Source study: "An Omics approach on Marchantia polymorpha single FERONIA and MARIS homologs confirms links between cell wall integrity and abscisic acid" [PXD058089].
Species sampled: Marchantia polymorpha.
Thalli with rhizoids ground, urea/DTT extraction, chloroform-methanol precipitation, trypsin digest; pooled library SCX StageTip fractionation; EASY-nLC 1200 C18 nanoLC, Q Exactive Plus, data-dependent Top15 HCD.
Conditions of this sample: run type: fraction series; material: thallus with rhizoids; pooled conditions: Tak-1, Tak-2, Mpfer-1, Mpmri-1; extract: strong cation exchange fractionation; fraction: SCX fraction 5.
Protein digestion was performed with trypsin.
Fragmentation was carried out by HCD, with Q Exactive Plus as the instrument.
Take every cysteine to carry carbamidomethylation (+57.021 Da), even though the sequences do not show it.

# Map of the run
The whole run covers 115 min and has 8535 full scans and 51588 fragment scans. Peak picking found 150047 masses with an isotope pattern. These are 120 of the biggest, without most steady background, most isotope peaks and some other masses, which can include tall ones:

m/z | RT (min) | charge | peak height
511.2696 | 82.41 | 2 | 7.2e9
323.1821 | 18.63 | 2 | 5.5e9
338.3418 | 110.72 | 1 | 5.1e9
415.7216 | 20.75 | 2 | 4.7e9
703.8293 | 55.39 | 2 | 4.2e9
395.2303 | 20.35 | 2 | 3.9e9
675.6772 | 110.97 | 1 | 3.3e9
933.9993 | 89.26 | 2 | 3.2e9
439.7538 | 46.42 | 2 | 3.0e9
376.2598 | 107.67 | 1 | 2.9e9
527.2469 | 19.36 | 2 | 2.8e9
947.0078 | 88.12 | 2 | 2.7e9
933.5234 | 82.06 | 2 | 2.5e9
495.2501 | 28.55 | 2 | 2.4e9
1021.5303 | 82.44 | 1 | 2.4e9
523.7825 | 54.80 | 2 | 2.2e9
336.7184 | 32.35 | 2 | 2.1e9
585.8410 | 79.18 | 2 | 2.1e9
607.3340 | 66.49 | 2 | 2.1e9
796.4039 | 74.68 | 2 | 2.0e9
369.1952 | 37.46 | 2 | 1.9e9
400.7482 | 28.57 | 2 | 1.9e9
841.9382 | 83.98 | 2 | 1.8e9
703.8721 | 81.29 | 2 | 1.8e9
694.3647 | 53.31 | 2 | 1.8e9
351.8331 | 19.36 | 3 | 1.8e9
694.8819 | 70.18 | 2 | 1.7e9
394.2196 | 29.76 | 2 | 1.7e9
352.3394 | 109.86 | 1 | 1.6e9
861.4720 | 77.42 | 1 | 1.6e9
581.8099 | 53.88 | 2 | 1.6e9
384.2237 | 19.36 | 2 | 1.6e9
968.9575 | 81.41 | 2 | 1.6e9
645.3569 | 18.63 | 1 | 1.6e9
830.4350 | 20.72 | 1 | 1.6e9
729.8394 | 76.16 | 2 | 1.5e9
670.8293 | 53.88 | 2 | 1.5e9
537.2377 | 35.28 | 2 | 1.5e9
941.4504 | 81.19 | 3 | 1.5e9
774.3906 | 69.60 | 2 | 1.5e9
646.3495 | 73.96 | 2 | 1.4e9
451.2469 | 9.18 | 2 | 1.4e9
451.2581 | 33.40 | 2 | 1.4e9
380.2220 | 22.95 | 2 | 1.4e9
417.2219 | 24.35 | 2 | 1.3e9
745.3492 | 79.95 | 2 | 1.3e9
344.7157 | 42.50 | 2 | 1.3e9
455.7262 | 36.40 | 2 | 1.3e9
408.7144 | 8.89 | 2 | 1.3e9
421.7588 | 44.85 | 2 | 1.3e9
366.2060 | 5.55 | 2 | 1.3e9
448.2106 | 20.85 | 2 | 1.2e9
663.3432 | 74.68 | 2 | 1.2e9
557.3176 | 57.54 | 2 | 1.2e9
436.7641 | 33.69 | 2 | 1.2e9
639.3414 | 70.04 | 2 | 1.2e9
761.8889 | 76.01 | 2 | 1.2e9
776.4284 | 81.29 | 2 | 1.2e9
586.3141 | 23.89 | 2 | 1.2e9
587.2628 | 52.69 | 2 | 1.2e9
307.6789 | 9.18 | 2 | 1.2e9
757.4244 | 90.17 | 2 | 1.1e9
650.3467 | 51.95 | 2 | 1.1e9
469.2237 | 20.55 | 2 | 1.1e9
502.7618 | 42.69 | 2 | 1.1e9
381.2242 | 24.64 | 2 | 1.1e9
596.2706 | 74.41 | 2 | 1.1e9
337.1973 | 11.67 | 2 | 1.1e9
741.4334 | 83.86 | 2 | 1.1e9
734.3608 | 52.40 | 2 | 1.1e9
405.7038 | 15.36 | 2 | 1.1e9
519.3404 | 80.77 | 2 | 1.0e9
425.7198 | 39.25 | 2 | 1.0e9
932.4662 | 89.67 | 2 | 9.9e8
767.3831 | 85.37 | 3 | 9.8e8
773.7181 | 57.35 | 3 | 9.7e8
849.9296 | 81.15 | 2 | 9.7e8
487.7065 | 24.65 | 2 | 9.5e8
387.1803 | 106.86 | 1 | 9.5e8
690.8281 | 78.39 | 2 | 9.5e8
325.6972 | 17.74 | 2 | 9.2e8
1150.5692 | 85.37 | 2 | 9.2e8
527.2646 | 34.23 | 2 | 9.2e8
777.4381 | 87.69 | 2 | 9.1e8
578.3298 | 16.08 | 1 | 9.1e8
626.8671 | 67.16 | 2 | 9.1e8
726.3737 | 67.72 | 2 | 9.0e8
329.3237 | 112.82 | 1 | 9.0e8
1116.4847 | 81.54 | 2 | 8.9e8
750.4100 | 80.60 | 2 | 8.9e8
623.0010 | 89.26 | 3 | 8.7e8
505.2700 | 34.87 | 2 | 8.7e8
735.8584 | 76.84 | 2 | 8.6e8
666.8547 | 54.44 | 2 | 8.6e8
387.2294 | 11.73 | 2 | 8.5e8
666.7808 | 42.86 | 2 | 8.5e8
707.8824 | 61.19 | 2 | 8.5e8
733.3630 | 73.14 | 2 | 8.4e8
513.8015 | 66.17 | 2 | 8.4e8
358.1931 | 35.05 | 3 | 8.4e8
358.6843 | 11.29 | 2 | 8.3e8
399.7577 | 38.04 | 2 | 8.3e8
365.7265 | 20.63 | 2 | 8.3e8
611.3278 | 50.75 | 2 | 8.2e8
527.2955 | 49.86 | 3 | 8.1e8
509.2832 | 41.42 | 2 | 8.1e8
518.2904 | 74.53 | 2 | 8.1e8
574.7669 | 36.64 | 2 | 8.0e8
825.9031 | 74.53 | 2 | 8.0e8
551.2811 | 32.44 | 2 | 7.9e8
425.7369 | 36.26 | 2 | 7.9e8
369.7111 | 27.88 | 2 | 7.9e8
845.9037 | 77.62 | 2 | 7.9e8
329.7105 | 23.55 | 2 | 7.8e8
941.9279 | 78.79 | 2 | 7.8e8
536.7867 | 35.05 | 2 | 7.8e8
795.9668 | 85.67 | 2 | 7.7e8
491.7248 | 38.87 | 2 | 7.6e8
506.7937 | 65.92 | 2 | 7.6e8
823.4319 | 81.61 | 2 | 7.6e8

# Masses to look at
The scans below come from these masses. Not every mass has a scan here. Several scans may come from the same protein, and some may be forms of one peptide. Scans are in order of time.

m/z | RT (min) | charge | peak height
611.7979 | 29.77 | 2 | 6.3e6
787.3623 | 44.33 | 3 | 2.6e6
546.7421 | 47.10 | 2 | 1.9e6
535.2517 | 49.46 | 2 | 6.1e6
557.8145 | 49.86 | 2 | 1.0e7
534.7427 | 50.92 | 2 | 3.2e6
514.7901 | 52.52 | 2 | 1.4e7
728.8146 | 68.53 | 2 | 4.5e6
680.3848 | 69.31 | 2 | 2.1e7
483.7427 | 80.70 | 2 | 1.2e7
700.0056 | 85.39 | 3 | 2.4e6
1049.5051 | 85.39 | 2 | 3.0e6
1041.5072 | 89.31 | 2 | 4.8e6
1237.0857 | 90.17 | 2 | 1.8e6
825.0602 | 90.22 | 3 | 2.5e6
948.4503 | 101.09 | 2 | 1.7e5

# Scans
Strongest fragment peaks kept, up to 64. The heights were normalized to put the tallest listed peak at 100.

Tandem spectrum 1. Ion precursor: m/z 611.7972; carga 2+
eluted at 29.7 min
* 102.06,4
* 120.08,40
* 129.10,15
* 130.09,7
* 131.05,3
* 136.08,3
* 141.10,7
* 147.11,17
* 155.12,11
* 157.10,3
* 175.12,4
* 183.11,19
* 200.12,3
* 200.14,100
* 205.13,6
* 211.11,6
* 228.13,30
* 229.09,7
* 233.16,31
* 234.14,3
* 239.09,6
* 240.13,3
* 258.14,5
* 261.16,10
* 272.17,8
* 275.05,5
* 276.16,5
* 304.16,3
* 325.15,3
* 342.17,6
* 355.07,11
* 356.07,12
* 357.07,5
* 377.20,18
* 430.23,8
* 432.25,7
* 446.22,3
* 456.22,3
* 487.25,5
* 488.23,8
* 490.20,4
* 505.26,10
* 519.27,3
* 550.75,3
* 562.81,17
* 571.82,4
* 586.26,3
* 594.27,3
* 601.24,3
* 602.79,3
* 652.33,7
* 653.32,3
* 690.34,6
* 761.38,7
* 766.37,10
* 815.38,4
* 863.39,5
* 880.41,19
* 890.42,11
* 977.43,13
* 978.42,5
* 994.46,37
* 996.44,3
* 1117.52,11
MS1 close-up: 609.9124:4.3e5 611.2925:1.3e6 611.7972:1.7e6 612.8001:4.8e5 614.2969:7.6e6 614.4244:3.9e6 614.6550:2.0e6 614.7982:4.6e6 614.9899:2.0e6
Possible peptides: {"NLNNNFQTEK isolated at M+1": "99%"}
Protein: Uncharacterized protein (AXG93_593s1110, A0A176WR04)
Marked peaks: [(102.06, "E immonium"), (120.08, "F immonium"), (129.10, "y1-H2O"), (130.09, "y1-NH3"), (147.11, "y1"), (200.14, "a2"), (211.11, "b2-NH3"), (228.13, "b2"), (229.09, "internal-NN"), (258.14, "y2-H2O"), (276.16, "y2"), (325.15, "b3-NH3"), (377.20, "y3"), (456.22, "b4"), (487.25, "y4-H2O"), (488.23, "y4-NH3"), (490.20, "internal-NNNF"), (505.26, "y4"), (602.79, "p-NH3++"), (652.33, "y5"), (766.37, "y6"), (863.39, "y7-NH3"), (880.41, "y7"), (977.43, "y8-NH3"), (994.46, "y8")]

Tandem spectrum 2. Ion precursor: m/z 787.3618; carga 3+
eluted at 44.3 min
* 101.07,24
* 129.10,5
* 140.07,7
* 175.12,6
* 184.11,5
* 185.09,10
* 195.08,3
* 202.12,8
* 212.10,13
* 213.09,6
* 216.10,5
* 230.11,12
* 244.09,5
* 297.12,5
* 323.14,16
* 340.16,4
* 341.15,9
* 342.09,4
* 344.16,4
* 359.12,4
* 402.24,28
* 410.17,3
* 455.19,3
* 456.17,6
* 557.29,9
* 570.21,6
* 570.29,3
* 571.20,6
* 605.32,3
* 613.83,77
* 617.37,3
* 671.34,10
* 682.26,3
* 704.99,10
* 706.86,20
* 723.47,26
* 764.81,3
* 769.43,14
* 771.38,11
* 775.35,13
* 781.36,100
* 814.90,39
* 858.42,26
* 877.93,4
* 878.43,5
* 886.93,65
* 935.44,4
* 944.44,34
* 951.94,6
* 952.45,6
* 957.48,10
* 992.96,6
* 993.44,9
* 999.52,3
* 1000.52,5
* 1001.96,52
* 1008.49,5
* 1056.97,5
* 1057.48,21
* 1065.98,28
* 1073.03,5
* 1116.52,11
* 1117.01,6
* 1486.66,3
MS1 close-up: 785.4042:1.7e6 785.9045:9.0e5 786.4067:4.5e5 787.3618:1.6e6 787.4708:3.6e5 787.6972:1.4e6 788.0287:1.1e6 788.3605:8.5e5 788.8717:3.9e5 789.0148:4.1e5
Possible peptides: {"QTQDDGSSEADLRPTQNDGLGR": "99%"}
Protein: Uncharacterized protein (AXG93_4343s1300, A0A176VVB9)
Marked peaks: [(101.07, "a1"), (175.12, "y1"), (202.12, "a2"), (212.10, "b2-H2O"), (213.09, "b2-NH3"), (216.10, "internal-QD-CO"), (230.11, "b2"), (244.09, "internal-QD"), (340.16, "b3-H2O"), (341.15, "b3-NH3"), (344.16, "internal-TQN"), (359.12, "internal-QDD"), (402.24, "y4"), (455.19, "b4-H2O"), (456.17, "b4-NH3"), (557.29, "y10++"), (570.21, "b5-H2O"), (571.20, "b5-NH3"), (605.32, "y11-NH3++"), (613.83, "y11++"), (671.34, "y12++"), (706.86, "y13++"), (771.38, "y14++"), (781.36, "p-H2O+++"), (814.90, "y15++"), (858.42, "y16++"), (877.93, "y17-H2O++"), (878.43, "y17-NH3++"), (886.93, "y17++"), (935.44, "y18-H2O++"), (944.44, "y18++"), (957.48, "y9"), (992.96, "y19-H2O++"), (993.44, "y19-NH3++"), (1001.96, "y19++"), (1056.97, "y20-H2O++"), (1057.48, "y20-NH3++"), (1065.98, "y20++")]

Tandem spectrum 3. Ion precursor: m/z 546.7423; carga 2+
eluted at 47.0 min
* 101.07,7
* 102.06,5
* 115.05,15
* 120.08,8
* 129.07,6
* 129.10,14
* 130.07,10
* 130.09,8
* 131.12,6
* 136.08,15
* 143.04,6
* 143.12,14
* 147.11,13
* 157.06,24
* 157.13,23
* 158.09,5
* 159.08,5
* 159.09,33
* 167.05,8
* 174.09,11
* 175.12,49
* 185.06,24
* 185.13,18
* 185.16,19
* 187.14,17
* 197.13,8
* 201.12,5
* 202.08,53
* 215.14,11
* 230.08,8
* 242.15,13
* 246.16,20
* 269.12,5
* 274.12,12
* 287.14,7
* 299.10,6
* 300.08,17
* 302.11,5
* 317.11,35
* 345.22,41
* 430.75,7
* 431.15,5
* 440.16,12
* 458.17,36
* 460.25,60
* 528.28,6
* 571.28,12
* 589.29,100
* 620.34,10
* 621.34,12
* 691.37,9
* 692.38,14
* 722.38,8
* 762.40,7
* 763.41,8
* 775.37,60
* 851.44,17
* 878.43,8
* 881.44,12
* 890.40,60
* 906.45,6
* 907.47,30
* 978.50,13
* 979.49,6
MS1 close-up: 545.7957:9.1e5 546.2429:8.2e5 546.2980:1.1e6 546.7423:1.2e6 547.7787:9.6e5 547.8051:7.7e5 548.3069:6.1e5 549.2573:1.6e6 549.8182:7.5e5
Possible peptides: {"SNDWEDVAR isolated at M+1": "99%"}
Protein: Myb/SANT-like DNA-binding domain-containing protein (AXG93_544s1000, A0A176VHN9)
Marked peaks: [(102.06, "E immonium"), (158.09, "y1-NH3"), (159.09, "W immonium"), (174.09, "a2"), (175.12, "y1"), (185.06, "b2-NH3"), (202.08, "b2"), (230.08, "internal-ND"), (246.16, "y2"), (274.12, "internal-DW-CO"), (299.10, "b3-H2O"), (300.08, "b3-NH3"), (302.11, "internal-DW"), (317.11, "b3"), (345.22, "y3"), (431.15, "internal-DWE"), (460.25, "y4"), (571.28, "y5-H2O"), (589.29, "y5"), (775.37, "y6"), (890.40, "y7")]

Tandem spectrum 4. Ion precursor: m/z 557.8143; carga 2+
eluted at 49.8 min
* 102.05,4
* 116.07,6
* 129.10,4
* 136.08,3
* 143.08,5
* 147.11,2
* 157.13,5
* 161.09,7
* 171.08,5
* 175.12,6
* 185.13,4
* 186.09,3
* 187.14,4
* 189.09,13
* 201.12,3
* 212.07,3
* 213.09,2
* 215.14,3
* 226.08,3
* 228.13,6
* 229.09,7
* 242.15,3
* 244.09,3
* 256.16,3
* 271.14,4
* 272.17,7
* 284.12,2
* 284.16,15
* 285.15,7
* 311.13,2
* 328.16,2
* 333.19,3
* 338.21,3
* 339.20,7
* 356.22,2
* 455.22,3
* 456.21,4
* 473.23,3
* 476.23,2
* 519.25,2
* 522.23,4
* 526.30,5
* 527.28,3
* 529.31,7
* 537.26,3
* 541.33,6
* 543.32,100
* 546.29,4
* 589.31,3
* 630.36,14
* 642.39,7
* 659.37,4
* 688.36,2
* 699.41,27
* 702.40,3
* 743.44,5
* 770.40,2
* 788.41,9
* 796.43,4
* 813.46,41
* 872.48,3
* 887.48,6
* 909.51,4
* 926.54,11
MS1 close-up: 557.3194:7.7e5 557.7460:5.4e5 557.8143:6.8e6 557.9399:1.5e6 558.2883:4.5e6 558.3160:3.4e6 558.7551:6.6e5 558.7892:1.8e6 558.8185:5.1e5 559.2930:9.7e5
Possible peptides: {"STLNGVPIASR": "99%"}
Protein: histidinol-phosphatase (AXG93_59s1040, A0A176W2K3)
Marked peaks: [(157.13, "internal-IA-CO"), (161.09, "a2"), (171.08, "b2-H2O"), (175.12, "y1"), (185.13, "internal-IA"), (187.14, "internal-TL-CO"), (189.09, "b2"), (215.14, "internal-TL"), (228.13, "internal-LN"), (271.14, "internal-NGV"), (272.17, "y5++"), (284.16, "b3-H2O"), (285.15, "internal-LNG"), (333.19, "y3"), (455.22, "b5-H2O"), (456.21, "b5-NH3"), (473.23, "b5"), (526.30, "y5-NH3"), (543.32, "y5"), (642.39, "y6"), (699.41, "y7"), (796.43, "y8-NH3"), (813.46, "y8"), (909.51, "y9-NH3"), (926.54, "y9")]
Likely co-fragmented peptide: ENELTGSIPR, charge 2, m/z 558.29; its peaks: b2 244.09, y5 529.31, y6 630.36, y7 743.44, y8 872.48

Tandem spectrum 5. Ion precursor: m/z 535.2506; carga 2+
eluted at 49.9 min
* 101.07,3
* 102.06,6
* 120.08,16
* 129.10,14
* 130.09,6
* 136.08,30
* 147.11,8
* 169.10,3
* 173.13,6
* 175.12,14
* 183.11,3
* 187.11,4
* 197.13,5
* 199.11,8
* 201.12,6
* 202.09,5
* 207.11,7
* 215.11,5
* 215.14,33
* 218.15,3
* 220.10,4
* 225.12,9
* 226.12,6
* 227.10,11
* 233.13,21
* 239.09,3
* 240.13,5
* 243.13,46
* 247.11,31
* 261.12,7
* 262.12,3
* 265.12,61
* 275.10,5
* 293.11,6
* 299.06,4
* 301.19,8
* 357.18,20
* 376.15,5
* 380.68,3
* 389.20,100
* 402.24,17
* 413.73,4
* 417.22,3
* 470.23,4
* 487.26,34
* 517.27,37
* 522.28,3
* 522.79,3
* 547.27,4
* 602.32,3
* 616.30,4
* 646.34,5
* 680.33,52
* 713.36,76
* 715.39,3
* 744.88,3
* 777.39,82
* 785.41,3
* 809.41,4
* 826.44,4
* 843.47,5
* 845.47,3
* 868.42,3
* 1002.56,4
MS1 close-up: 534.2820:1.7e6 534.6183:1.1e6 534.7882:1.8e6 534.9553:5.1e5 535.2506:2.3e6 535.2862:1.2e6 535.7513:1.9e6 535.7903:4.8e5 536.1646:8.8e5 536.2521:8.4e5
Possible peptides: {"EYPYDNLR": "90%"}
Protein: NADH dehydrogenase [ubiquinone] 1 beta subcomplex subunit 8, mitochondrial (AXG93_2931s1560, A0A176VWY6)
Marked peaks: [(102.06, "a1"), (136.08, "Y immonium"), (175.12, "y1"), (233.13, "internal-YP-CO"), (261.12, "internal-YP"), (265.12, "a2"), (275.10, "b2-H2O"), (293.11, "b2"), (376.15, "internal-PYD"), (380.68, "y6-NH3++"), (389.20, "y6++"), (402.24, "y3"), (517.27, "y4"), (680.33, "y5"), (777.39, "y6")]

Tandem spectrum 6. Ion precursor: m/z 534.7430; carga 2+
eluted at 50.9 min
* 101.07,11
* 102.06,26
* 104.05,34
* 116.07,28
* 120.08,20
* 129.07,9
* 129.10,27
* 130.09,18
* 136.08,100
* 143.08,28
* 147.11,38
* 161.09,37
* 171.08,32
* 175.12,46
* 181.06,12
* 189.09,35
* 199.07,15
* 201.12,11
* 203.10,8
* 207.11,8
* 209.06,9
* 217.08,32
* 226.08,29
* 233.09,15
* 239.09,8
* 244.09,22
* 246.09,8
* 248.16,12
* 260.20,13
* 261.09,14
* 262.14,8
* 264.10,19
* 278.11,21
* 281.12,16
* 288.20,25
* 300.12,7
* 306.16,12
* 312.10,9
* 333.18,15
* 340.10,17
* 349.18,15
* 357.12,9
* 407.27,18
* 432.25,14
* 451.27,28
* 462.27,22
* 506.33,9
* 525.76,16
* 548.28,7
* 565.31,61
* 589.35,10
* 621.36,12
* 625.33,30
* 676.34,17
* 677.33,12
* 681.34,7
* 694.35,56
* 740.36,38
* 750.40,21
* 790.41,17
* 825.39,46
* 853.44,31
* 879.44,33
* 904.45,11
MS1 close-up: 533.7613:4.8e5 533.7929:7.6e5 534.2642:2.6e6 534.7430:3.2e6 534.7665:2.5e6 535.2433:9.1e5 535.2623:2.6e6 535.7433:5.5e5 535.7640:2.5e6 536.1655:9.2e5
Possible peptides: {"ENMENYLR": "99%"}
Protein: Uncharacterized protein (MARPO_0008s0219, A0A2R6XMZ4)
Marked peaks: [(102.06, "a1"), (104.05, "M immonium"), (136.08, "Y immonium"), (175.12, "y1"), (226.08, "b2-H2O"), (244.09, "b2"), (288.20, "y2"), (357.12, "b3-H2O"), (451.27, "y3"), (548.28, "y4-NH3"), (565.31, "y4"), (676.34, "y5-H2O"), (677.33, "y5-NH3"), (694.35, "y5"), (825.39, "y6")]
Likely co-fragmented peptide: STEEDVFIK, charge 2, m/z 534.27; its peaks: y1 147.11, b2 189.09, y2 260.20, y3 407.27, y4 506.33, y5 621.36, y6 750.40, y7 879.44

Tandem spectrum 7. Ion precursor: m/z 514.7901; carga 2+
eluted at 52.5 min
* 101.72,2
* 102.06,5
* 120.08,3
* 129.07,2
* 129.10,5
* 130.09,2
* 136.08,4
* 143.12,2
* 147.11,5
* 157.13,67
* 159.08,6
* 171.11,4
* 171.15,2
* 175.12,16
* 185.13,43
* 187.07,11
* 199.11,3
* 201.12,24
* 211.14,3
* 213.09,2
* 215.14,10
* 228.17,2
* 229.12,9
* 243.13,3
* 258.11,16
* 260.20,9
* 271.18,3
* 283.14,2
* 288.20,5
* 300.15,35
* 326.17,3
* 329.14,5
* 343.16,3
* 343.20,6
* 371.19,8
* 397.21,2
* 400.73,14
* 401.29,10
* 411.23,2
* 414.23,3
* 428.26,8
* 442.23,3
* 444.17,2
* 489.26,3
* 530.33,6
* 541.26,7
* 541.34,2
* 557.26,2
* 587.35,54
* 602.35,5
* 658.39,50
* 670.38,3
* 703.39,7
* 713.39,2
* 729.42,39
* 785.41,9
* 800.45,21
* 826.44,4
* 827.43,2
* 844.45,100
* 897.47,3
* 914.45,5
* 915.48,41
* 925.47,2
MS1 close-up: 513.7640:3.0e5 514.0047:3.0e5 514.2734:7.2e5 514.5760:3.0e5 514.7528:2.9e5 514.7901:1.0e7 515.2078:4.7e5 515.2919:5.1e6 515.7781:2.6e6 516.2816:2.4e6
Possible peptides: {"LADAAGEIIR": "99%"}
Protein: histidinol-phosphatase (AXG93_59s1040, A0A176W2K3)
Marked peaks: [(102.06, "E immonium"), (129.07, "internal-AG"), (157.13, "a2"), (159.08, "internal-AD-CO"), (175.12, "y1"), (185.13, "b2"), (187.07, "internal-AD"), (258.11, "internal-ADA"), (271.18, "y2-NH3"), (288.20, "y2"), (300.15, "b3"), (329.14, "internal-ADAA"), (343.20, "a4"), (371.19, "b4"), (401.29, "y3"), (414.23, "a5"), (442.23, "b5"), (530.33, "y4"), (587.35, "y5"), (658.39, "y6"), (729.42, "y7"), (826.44, "y8-H2O"), (827.43, "y8-NH3"), (844.45, "y8"), (915.48, "y9")]
Likely co-fragmented peptide: IEDELPGVR, charge 2, m/z 514.27; its peaks: b2 243.13, y4 428.26, y6 670.38, y7 785.41, y8 914.45

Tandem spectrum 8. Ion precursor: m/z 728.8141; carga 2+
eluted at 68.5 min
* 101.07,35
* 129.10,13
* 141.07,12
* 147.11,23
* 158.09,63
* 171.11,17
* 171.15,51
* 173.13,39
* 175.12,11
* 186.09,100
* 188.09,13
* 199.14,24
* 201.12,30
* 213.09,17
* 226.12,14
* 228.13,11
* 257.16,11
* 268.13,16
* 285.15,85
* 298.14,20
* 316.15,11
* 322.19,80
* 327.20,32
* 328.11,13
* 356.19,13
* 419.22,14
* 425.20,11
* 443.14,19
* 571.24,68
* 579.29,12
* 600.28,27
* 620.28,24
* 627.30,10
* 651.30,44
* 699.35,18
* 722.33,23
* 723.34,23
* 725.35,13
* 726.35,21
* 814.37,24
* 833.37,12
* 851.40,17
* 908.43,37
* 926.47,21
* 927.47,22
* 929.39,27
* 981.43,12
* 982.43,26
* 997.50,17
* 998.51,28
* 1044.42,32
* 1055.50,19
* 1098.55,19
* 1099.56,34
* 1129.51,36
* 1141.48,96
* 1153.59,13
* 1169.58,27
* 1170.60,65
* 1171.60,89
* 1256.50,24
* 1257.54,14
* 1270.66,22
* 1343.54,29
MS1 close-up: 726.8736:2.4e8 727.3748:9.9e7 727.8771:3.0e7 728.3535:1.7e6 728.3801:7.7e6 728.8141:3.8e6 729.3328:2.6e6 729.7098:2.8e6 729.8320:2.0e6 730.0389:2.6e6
Possible peptides: {"ISDPDDDVYDFR": "99%"}
Protein: Uncharacterized protein (MARPO_0008s0219, A0A2R6XMZ4)
Marked peaks: [(158.09, "y1-NH3"), (173.13, "a2"), (175.12, "y1"), (201.12, "b2"), (298.14, "b3-H2O"), (316.15, "b3"), (322.19, "y2"), (328.11, "internal-DPD"), (443.14, "internal-DPDD"), (571.24, "y9++"), (600.28, "y4"), (699.35, "y5"), (814.37, "y6"), (929.39, "y7"), (1044.42, "y8"), (1141.48, "y9"), (1256.50, "y10"), (1343.54, "y11")]

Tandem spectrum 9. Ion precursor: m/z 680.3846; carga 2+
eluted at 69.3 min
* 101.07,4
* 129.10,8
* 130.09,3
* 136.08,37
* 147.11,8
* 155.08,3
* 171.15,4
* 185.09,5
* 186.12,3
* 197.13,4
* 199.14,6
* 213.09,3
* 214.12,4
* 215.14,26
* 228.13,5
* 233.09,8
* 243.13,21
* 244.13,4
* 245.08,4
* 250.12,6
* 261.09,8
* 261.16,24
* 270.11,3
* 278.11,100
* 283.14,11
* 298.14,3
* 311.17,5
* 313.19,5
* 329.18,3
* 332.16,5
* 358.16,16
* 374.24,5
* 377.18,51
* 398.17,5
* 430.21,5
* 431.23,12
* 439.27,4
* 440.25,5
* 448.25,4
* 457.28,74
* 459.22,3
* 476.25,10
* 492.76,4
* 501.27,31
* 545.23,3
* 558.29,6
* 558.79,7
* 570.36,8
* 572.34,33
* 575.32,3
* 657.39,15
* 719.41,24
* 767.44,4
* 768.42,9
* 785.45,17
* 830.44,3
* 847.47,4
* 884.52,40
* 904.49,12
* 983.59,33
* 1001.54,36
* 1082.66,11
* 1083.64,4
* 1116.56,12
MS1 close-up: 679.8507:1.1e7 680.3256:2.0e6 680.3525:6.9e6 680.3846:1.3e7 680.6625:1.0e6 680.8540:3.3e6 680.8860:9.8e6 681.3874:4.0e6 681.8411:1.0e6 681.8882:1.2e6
Possible peptides: {"YNVVVQSLPVNK": "99%"}
Protein: Uncharacterized protein (AXG93_593s1110, A0A176WR04)
Marked peaks: [(101.07, "Q immonium"), (129.10, "y1-H2O"), (130.09, "y1-NH3"), (136.08, "Y immonium"), (147.11, "y1"), (171.15, "internal-VV-CO"), (186.12, "internal-NV-CO"), (197.13, "internal-PV"), (199.14, "internal-VV"), (214.12, "internal-NV"), (228.13, "internal-VQ"), (244.13, "y2-NH3"), (250.12, "a2"), (261.09, "b2-NH3"), (261.16, "y2"), (278.11, "b2"), (311.17, "internal-PVN"), (313.19, "internal-NVV"), (329.18, "internal-QSL"), (377.18, "b3"), (439.27, "y4-H2O"), (440.25, "y4-NH3"), (448.25, "a4"), (457.28, "y4"), (459.22, "b4-NH3"), (476.25, "b4"), (558.29, "b5-NH3"), (570.36, "y5"), (575.32, "b5"), (657.39, "y6"), (767.44, "y7-H2O"), (768.42, "y7-NH3"), (785.45, "y7"), (884.52, "y8"), (983.59, "y9"), (1082.66, "y10")]
Likely co-fragmented peptide: IEDPGQFPTLGGK, charge 2, m/z 679.85; its peaks: b2 243.13, b3 358.16, y4 374.24, y6 572.34, y7 719.41, y8 847.47, y9 904.49, y10 1001.54, y11 1116.56

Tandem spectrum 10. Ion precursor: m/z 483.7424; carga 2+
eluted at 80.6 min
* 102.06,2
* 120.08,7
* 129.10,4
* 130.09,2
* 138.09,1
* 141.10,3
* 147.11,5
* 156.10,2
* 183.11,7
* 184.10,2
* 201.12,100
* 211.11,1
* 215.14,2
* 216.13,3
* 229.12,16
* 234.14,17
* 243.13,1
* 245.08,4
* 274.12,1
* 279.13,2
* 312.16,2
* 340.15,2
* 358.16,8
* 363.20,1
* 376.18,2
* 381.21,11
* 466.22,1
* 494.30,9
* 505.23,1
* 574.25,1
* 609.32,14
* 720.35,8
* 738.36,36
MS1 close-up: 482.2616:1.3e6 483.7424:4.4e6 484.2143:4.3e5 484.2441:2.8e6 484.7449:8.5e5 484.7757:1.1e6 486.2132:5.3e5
Possible peptides: {"DLEDLFSK": "99%"}
Protein: Uncharacterized protein (Mp_6g01120, A0AAF6BMA4)
Marked peaks: [(102.06, "E immonium"), (120.08, "F immonium"), (129.10, "y1-H2O"), (130.09, "y1-NH3"), (147.11, "y1"), (201.12, "a2"), (211.11, "b2-H2O"), (215.14, "internal-LE-CO"), (216.13, "y2-H2O"), (229.12, "b2"), (234.14, "y2"), (243.13, "internal-LE"), (245.08, "internal-ED"), (340.15, "b3-H2O"), (358.16, "b3"), (363.20, "y3-H2O"), (376.18, "internal-DLF"), (381.21, "y3"), (494.30, "y4"), (505.23, "internal-EDLF"), (609.32, "y5"), (720.35, "y6-H2O"), (738.36, "y6")]

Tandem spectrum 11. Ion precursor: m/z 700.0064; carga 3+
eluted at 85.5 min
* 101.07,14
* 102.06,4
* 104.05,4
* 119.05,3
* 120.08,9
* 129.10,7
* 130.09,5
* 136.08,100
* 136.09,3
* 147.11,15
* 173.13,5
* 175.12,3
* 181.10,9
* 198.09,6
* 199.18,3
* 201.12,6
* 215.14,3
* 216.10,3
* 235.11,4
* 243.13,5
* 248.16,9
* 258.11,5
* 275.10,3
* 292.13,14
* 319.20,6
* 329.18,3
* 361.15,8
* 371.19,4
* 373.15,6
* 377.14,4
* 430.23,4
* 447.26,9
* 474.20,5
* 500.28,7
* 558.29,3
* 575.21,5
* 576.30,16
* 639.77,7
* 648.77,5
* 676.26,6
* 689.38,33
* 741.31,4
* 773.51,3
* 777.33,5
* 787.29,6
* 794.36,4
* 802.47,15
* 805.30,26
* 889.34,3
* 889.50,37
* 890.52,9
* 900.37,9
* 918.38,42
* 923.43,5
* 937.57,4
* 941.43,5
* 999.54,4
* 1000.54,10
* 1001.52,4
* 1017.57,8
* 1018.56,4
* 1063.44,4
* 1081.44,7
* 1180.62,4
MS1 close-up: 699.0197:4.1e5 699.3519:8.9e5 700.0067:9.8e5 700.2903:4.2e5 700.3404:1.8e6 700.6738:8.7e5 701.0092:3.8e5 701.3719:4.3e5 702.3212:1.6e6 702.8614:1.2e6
Possible peptides: {"TPQM(ox)SDEIYQSLLEQATK": "99%"}
Protein: Lipocalin/cytosolic fatty-acid binding domain-containing protein (AXG93_2338s1040, A0A176VK44)
Marked peaks: [(101.07, "Q immonium"), (102.06, "E immonium"), (104.05, "M immonium"), (129.10, "y1-H2O"), (130.09, "y1-NH3"), (136.08, "Y immonium"), (147.11, "y1"), (173.13, "internal-SL-CO"), (181.10, "b2-H2O"), (198.09, "internal-QS-H2O"), (201.12, "internal-SL"), (215.14, "internal-EI-CO"), (216.10, "internal-QS"), (243.13, "internal-EI"), (248.16, "y2"), (258.11, "internal-EQ"), (292.13, "internal-YQ"), (319.20, "y3"), (329.18, "internal-QSL"), (371.19, "internal-LEQ"), (373.15, "internal-PQM(ox)"), (430.23, "y4-NH3"), (447.26, "y4"), (474.20, "b4"), (500.28, "y9-H2O++"), (558.29, "y5-H2O"), (575.21, "internal-PQM(ox)SD"), (576.30, "y5"), (676.26, "b6"), (689.38, "y6"), (741.31, "b7-CH4SO"), (787.29, "b7-H2O"), (802.47, "y7"), (805.30, "b7"), (889.50, "y8"), (900.37, "b8-H2O"), (918.38, "b8"), (999.54, "y9-H2O"), (1000.54, "y9-NH3"), (1063.44, "b9-H2O"), (1081.44, "b9"), (1180.62, "y10")]

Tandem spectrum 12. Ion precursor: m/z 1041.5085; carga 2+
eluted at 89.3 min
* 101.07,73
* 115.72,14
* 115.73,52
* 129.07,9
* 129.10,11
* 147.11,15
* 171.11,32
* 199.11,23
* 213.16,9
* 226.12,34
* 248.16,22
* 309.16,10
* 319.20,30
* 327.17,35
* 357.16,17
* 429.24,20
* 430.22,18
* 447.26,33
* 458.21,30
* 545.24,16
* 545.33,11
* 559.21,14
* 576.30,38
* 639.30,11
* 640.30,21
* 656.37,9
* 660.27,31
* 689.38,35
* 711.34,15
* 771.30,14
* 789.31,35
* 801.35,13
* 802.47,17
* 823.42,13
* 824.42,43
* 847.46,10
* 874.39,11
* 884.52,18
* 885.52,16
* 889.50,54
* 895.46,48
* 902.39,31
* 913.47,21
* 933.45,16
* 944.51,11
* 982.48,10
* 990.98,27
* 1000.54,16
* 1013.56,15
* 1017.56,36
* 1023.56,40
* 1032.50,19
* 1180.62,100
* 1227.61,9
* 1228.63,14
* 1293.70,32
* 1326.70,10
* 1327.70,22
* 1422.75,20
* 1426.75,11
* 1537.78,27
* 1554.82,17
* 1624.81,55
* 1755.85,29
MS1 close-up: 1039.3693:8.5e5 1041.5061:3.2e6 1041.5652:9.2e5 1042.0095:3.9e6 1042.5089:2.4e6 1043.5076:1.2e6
Compared with scan 11, this peptide measures about 15.99 Da lighter. The peaks in common include scan 11's y2, y3, y4, y5, y6, y7, y8 and y10. Shifted by that mass: scan 11's b4 to 458.21, b6 to 660.27, b7 to 789.31, b8 to 902.39.
Possible peptides: {"TPQMSDEIYQSLLEQATK": "99%"}
Protein: Lipocalin/cytosolic fatty-acid binding domain-containing protein (AXG93_2338s1040, A0A176VK44)
Marked peaks: [(101.07, "Q immonium"), (129.10, "y1-H2O"), (147.11, "y1"), (171.11, "a2"), (199.11, "b2"), (226.12, "internal-PQ"), (248.16, "y2"), (309.16, "b3-H2O"), (319.20, "y3"), (327.17, "b3"), (357.16, "internal-PQM"), (447.26, "y4"), (458.21, "b4"), (545.24, "b5"), (559.21, "internal-PQMSD"), (576.30, "y5"), (660.27, "b6"), (689.38, "y6"), (771.30, "b7-H2O"), (789.31, "b7"), (802.47, "y7"), (889.50, "y8"), (902.39, "b8"), (933.45, "y16-H2O++"), (982.48, "y17-NH3++"), (990.98, "y17++"), (1000.54, "y9-NH3"), (1017.56, "y9"), (1032.50, "p-H2O++"), (1180.62, "y10"), (1293.70, "y11"), (1422.75, "y12"), (1537.78, "y13"), (1624.81, "y14"), (1755.85, "y15")]

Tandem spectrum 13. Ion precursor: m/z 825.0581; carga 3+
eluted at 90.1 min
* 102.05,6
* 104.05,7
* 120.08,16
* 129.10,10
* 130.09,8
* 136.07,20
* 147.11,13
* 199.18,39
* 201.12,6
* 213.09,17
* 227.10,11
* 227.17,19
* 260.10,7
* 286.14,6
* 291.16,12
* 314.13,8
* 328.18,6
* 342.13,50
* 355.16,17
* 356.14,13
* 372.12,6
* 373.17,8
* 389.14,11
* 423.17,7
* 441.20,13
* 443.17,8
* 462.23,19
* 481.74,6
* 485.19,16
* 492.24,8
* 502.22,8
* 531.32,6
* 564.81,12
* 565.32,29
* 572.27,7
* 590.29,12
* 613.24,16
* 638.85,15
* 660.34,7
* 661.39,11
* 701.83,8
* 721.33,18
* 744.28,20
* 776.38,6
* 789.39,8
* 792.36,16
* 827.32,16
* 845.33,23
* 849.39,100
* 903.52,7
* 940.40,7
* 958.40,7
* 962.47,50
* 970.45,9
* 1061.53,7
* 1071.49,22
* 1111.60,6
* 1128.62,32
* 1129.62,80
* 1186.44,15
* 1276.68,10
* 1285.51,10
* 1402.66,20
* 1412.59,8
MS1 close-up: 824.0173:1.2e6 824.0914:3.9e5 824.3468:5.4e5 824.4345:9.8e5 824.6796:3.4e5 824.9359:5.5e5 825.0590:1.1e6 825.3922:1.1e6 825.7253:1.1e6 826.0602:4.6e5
Possible peptides: {"IIPEEEQMTPDEVIGAMQWEK": "99%"}
Protein: Uncharacterized protein (MARPO_0008s0219, A0A2R6XMZ4)
Marked peaks: [(102.05, "E immonium"), (104.05, "M immonium"), (129.10, "y1-H2O"), (130.09, "y1-NH3"), (147.11, "y1"), (199.18, "a2"), (227.17, "b2"), (260.10, "internal-GAM"), (314.13, "internal-TPD"), (342.13, "internal-PDE"), (356.14, "internal-PEE"), (441.20, "internal-PDEV"), (443.17, "internal-TPDE"), (462.23, "y3"), (481.74, "y8++"), (485.19, "internal-PEEE"), (572.27, "y4-H2O"), (590.29, "y4"), (613.24, "internal-PEEEQ"), (701.83, "y12++"), (721.33, "y5"), (744.28, "internal-PEEEQM"), (792.36, "y6"), (849.39, "y7"), (962.47, "y8"), (970.45, "b8"), (1061.53, "y9"), (1071.49, "b9"), (1402.66, "y12")]

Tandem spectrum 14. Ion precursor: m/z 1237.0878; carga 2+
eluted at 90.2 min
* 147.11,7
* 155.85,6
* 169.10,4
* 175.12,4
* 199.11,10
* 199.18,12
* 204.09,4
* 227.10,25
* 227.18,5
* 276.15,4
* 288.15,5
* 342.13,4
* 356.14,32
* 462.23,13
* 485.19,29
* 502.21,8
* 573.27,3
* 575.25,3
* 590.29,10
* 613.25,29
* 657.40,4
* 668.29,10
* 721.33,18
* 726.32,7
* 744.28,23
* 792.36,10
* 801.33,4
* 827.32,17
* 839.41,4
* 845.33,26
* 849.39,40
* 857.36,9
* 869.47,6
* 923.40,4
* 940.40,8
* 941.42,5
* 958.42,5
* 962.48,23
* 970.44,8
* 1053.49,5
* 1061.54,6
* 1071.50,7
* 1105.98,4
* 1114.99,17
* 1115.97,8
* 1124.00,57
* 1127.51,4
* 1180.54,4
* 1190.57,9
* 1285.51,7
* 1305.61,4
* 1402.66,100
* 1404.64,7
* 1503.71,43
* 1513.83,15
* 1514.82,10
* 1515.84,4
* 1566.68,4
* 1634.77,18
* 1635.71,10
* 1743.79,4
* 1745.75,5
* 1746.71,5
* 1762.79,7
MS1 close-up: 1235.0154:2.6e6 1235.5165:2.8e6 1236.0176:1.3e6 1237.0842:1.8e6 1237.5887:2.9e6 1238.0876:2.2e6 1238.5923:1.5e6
Same neutral mass as scan 13, in a different charge state and at about the same time. Shared peaks include that scan's y3, y4, y5, y6, y7, y8, y9 and y12.
Possible peptides: {"IIPEEEQMTPDEVIGAMQWEK": "99%"}
Protein: Uncharacterized protein (MARPO_0008s0219, A0A2R6XMZ4)
Marked peaks: [(147.11, "y1"), (199.11, "internal-TP"), (199.18, "a2"), (227.10, "internal-PE"), (227.18, "b2"), (276.15, "y2"), (356.14, "internal-PEE"), (462.23, "y3"), (485.19, "internal-PEEE"), (573.27, "y4-NH3"), (590.29, "y4"), (613.25, "internal-PEEEQ"), (721.33, "y5"), (744.28, "internal-PEEEQM"), (792.36, "y6"), (839.41, "b7"), (849.39, "y7"), (962.48, "y8"), (970.44, "b8"), (1053.49, "b9-H2O"), (1061.54, "y9"), (1071.50, "b9"), (1114.99, "y19-H2O++"), (1124.00, "y19++"), (1180.54, "y20++"), (1190.57, "y10"), (1305.61, "y11"), (1402.66, "y12"), (1503.71, "y13"), (1634.77, "y14"), (1762.79, "y15")]

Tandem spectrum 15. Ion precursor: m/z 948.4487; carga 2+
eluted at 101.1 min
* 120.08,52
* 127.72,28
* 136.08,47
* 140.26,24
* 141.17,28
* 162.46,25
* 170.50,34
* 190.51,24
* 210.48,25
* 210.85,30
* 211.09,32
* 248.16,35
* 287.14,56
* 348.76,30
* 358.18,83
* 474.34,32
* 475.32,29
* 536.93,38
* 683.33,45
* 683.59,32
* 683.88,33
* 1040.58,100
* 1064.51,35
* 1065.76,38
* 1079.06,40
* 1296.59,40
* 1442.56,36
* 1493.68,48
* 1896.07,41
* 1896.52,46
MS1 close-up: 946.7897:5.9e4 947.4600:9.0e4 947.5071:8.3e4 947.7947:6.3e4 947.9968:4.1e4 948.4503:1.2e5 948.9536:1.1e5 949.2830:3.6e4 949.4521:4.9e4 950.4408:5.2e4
Possible peptides: {"(ac)-MLALETMAEEEITGSTK": "60%", "another sequence or form": "40%"}
Protein: Uncharacterized protein (AXG93_4343s1300, A0A176VVB9), if the peptide is right
Marked peaks: [(248.16, "y2"), (287.14, "b2"), (358.18, "b3"), (683.33, "b6-H2O"), (1064.51, "y10"), (1296.59, "y12")]

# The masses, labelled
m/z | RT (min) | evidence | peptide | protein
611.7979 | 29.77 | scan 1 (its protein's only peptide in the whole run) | NLNNNFQTEK isolated at M+1 | Uncharacterized protein (A0A176WR04) (rests on one peptide)
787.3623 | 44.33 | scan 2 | QTQDDGSSEADLRPTQNDGLGR | Uncharacterized protein (A0A176VVB9)
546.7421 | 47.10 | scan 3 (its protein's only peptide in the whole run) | SNDWEDVAR isolated at M+1 | Myb/SANT-like DNA-binding domain-containing protein (A0A176VHN9) (rests on one peptide)
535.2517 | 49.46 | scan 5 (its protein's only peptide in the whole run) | EYPYDNLR | NADH dehydrogenase [ubiquinone] 1 beta subcomplex subunit 8, mitochondrial (A0A176VWY6) (rests on one peptide)
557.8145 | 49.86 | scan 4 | STLNGVPIASR | histidinol-phosphatase (A0A176W2K3)
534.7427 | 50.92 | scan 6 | ENMENYLR | Uncharacterized protein (A0A2R6XMZ4)
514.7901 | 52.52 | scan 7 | LADAAGEIIR | histidinol-phosphatase (A0A176W2K3)
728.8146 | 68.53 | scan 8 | ISDPDDDVYDFR | Uncharacterized protein (A0A2R6XMZ4)
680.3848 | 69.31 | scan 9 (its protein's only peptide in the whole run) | YNVVVQSLPVNK | Uncharacterized protein (A0A176WR04) (rests on one peptide)
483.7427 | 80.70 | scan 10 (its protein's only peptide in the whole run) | DLEDLFSK | Uncharacterized protein (A0AAF6BMA4) (rests on one peptide)
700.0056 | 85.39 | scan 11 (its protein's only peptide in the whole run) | TPQM(ox)SDEIYQSLLEQATK | Lipocalin/cytosolic fatty-acid binding domain-containing protein (A0A176VK44) (rests on one peptide)
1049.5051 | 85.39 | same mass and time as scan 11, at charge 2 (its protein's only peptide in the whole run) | TPQM(ox)SDEIYQSLLEQATK | Lipocalin/cytosolic fatty-acid binding domain-containing protein (A0A176VK44) (rests on one peptide)
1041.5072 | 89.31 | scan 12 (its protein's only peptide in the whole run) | TPQMSDEIYQSLLEQATK | Lipocalin/cytosolic fatty-acid binding domain-containing protein (A0A176VK44) (rests on one peptide)
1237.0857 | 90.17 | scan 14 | IIPEEEQMTPDEVIGAMQWEK | Uncharacterized protein (A0A2R6XMZ4)
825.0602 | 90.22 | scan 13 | IIPEEEQMTPDEVIGAMQWEK | Uncharacterized protein (A0A2R6XMZ4)
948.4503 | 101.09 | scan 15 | (ac)-MLALETMAEEEITGSTK (uncertain) | Uncharacterized protein (A0A176VVB9), if the peptide is right

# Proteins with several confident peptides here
- Scans 1 and 9: 2 peptides of Uncharacterized protein (AXG93_593s1110, A0A176WR04). These scans cover residues 394-405 and 451-460 of its 466 residues.
- Scans 4 and 7: 2 peptides of histidinol-phosphatase (AXG93_59s1040, A0A176W2K3). These scans cover residues 140-149 and 261-271 of its 399 residues.
- Scans 6, 8, 13 and 14: 3 peptides of Uncharacterized protein (MARPO_0008s0219, A0A2R6XMZ4). These scans cover residues 163-174, 300-320 and 323-330 of its 341 residues.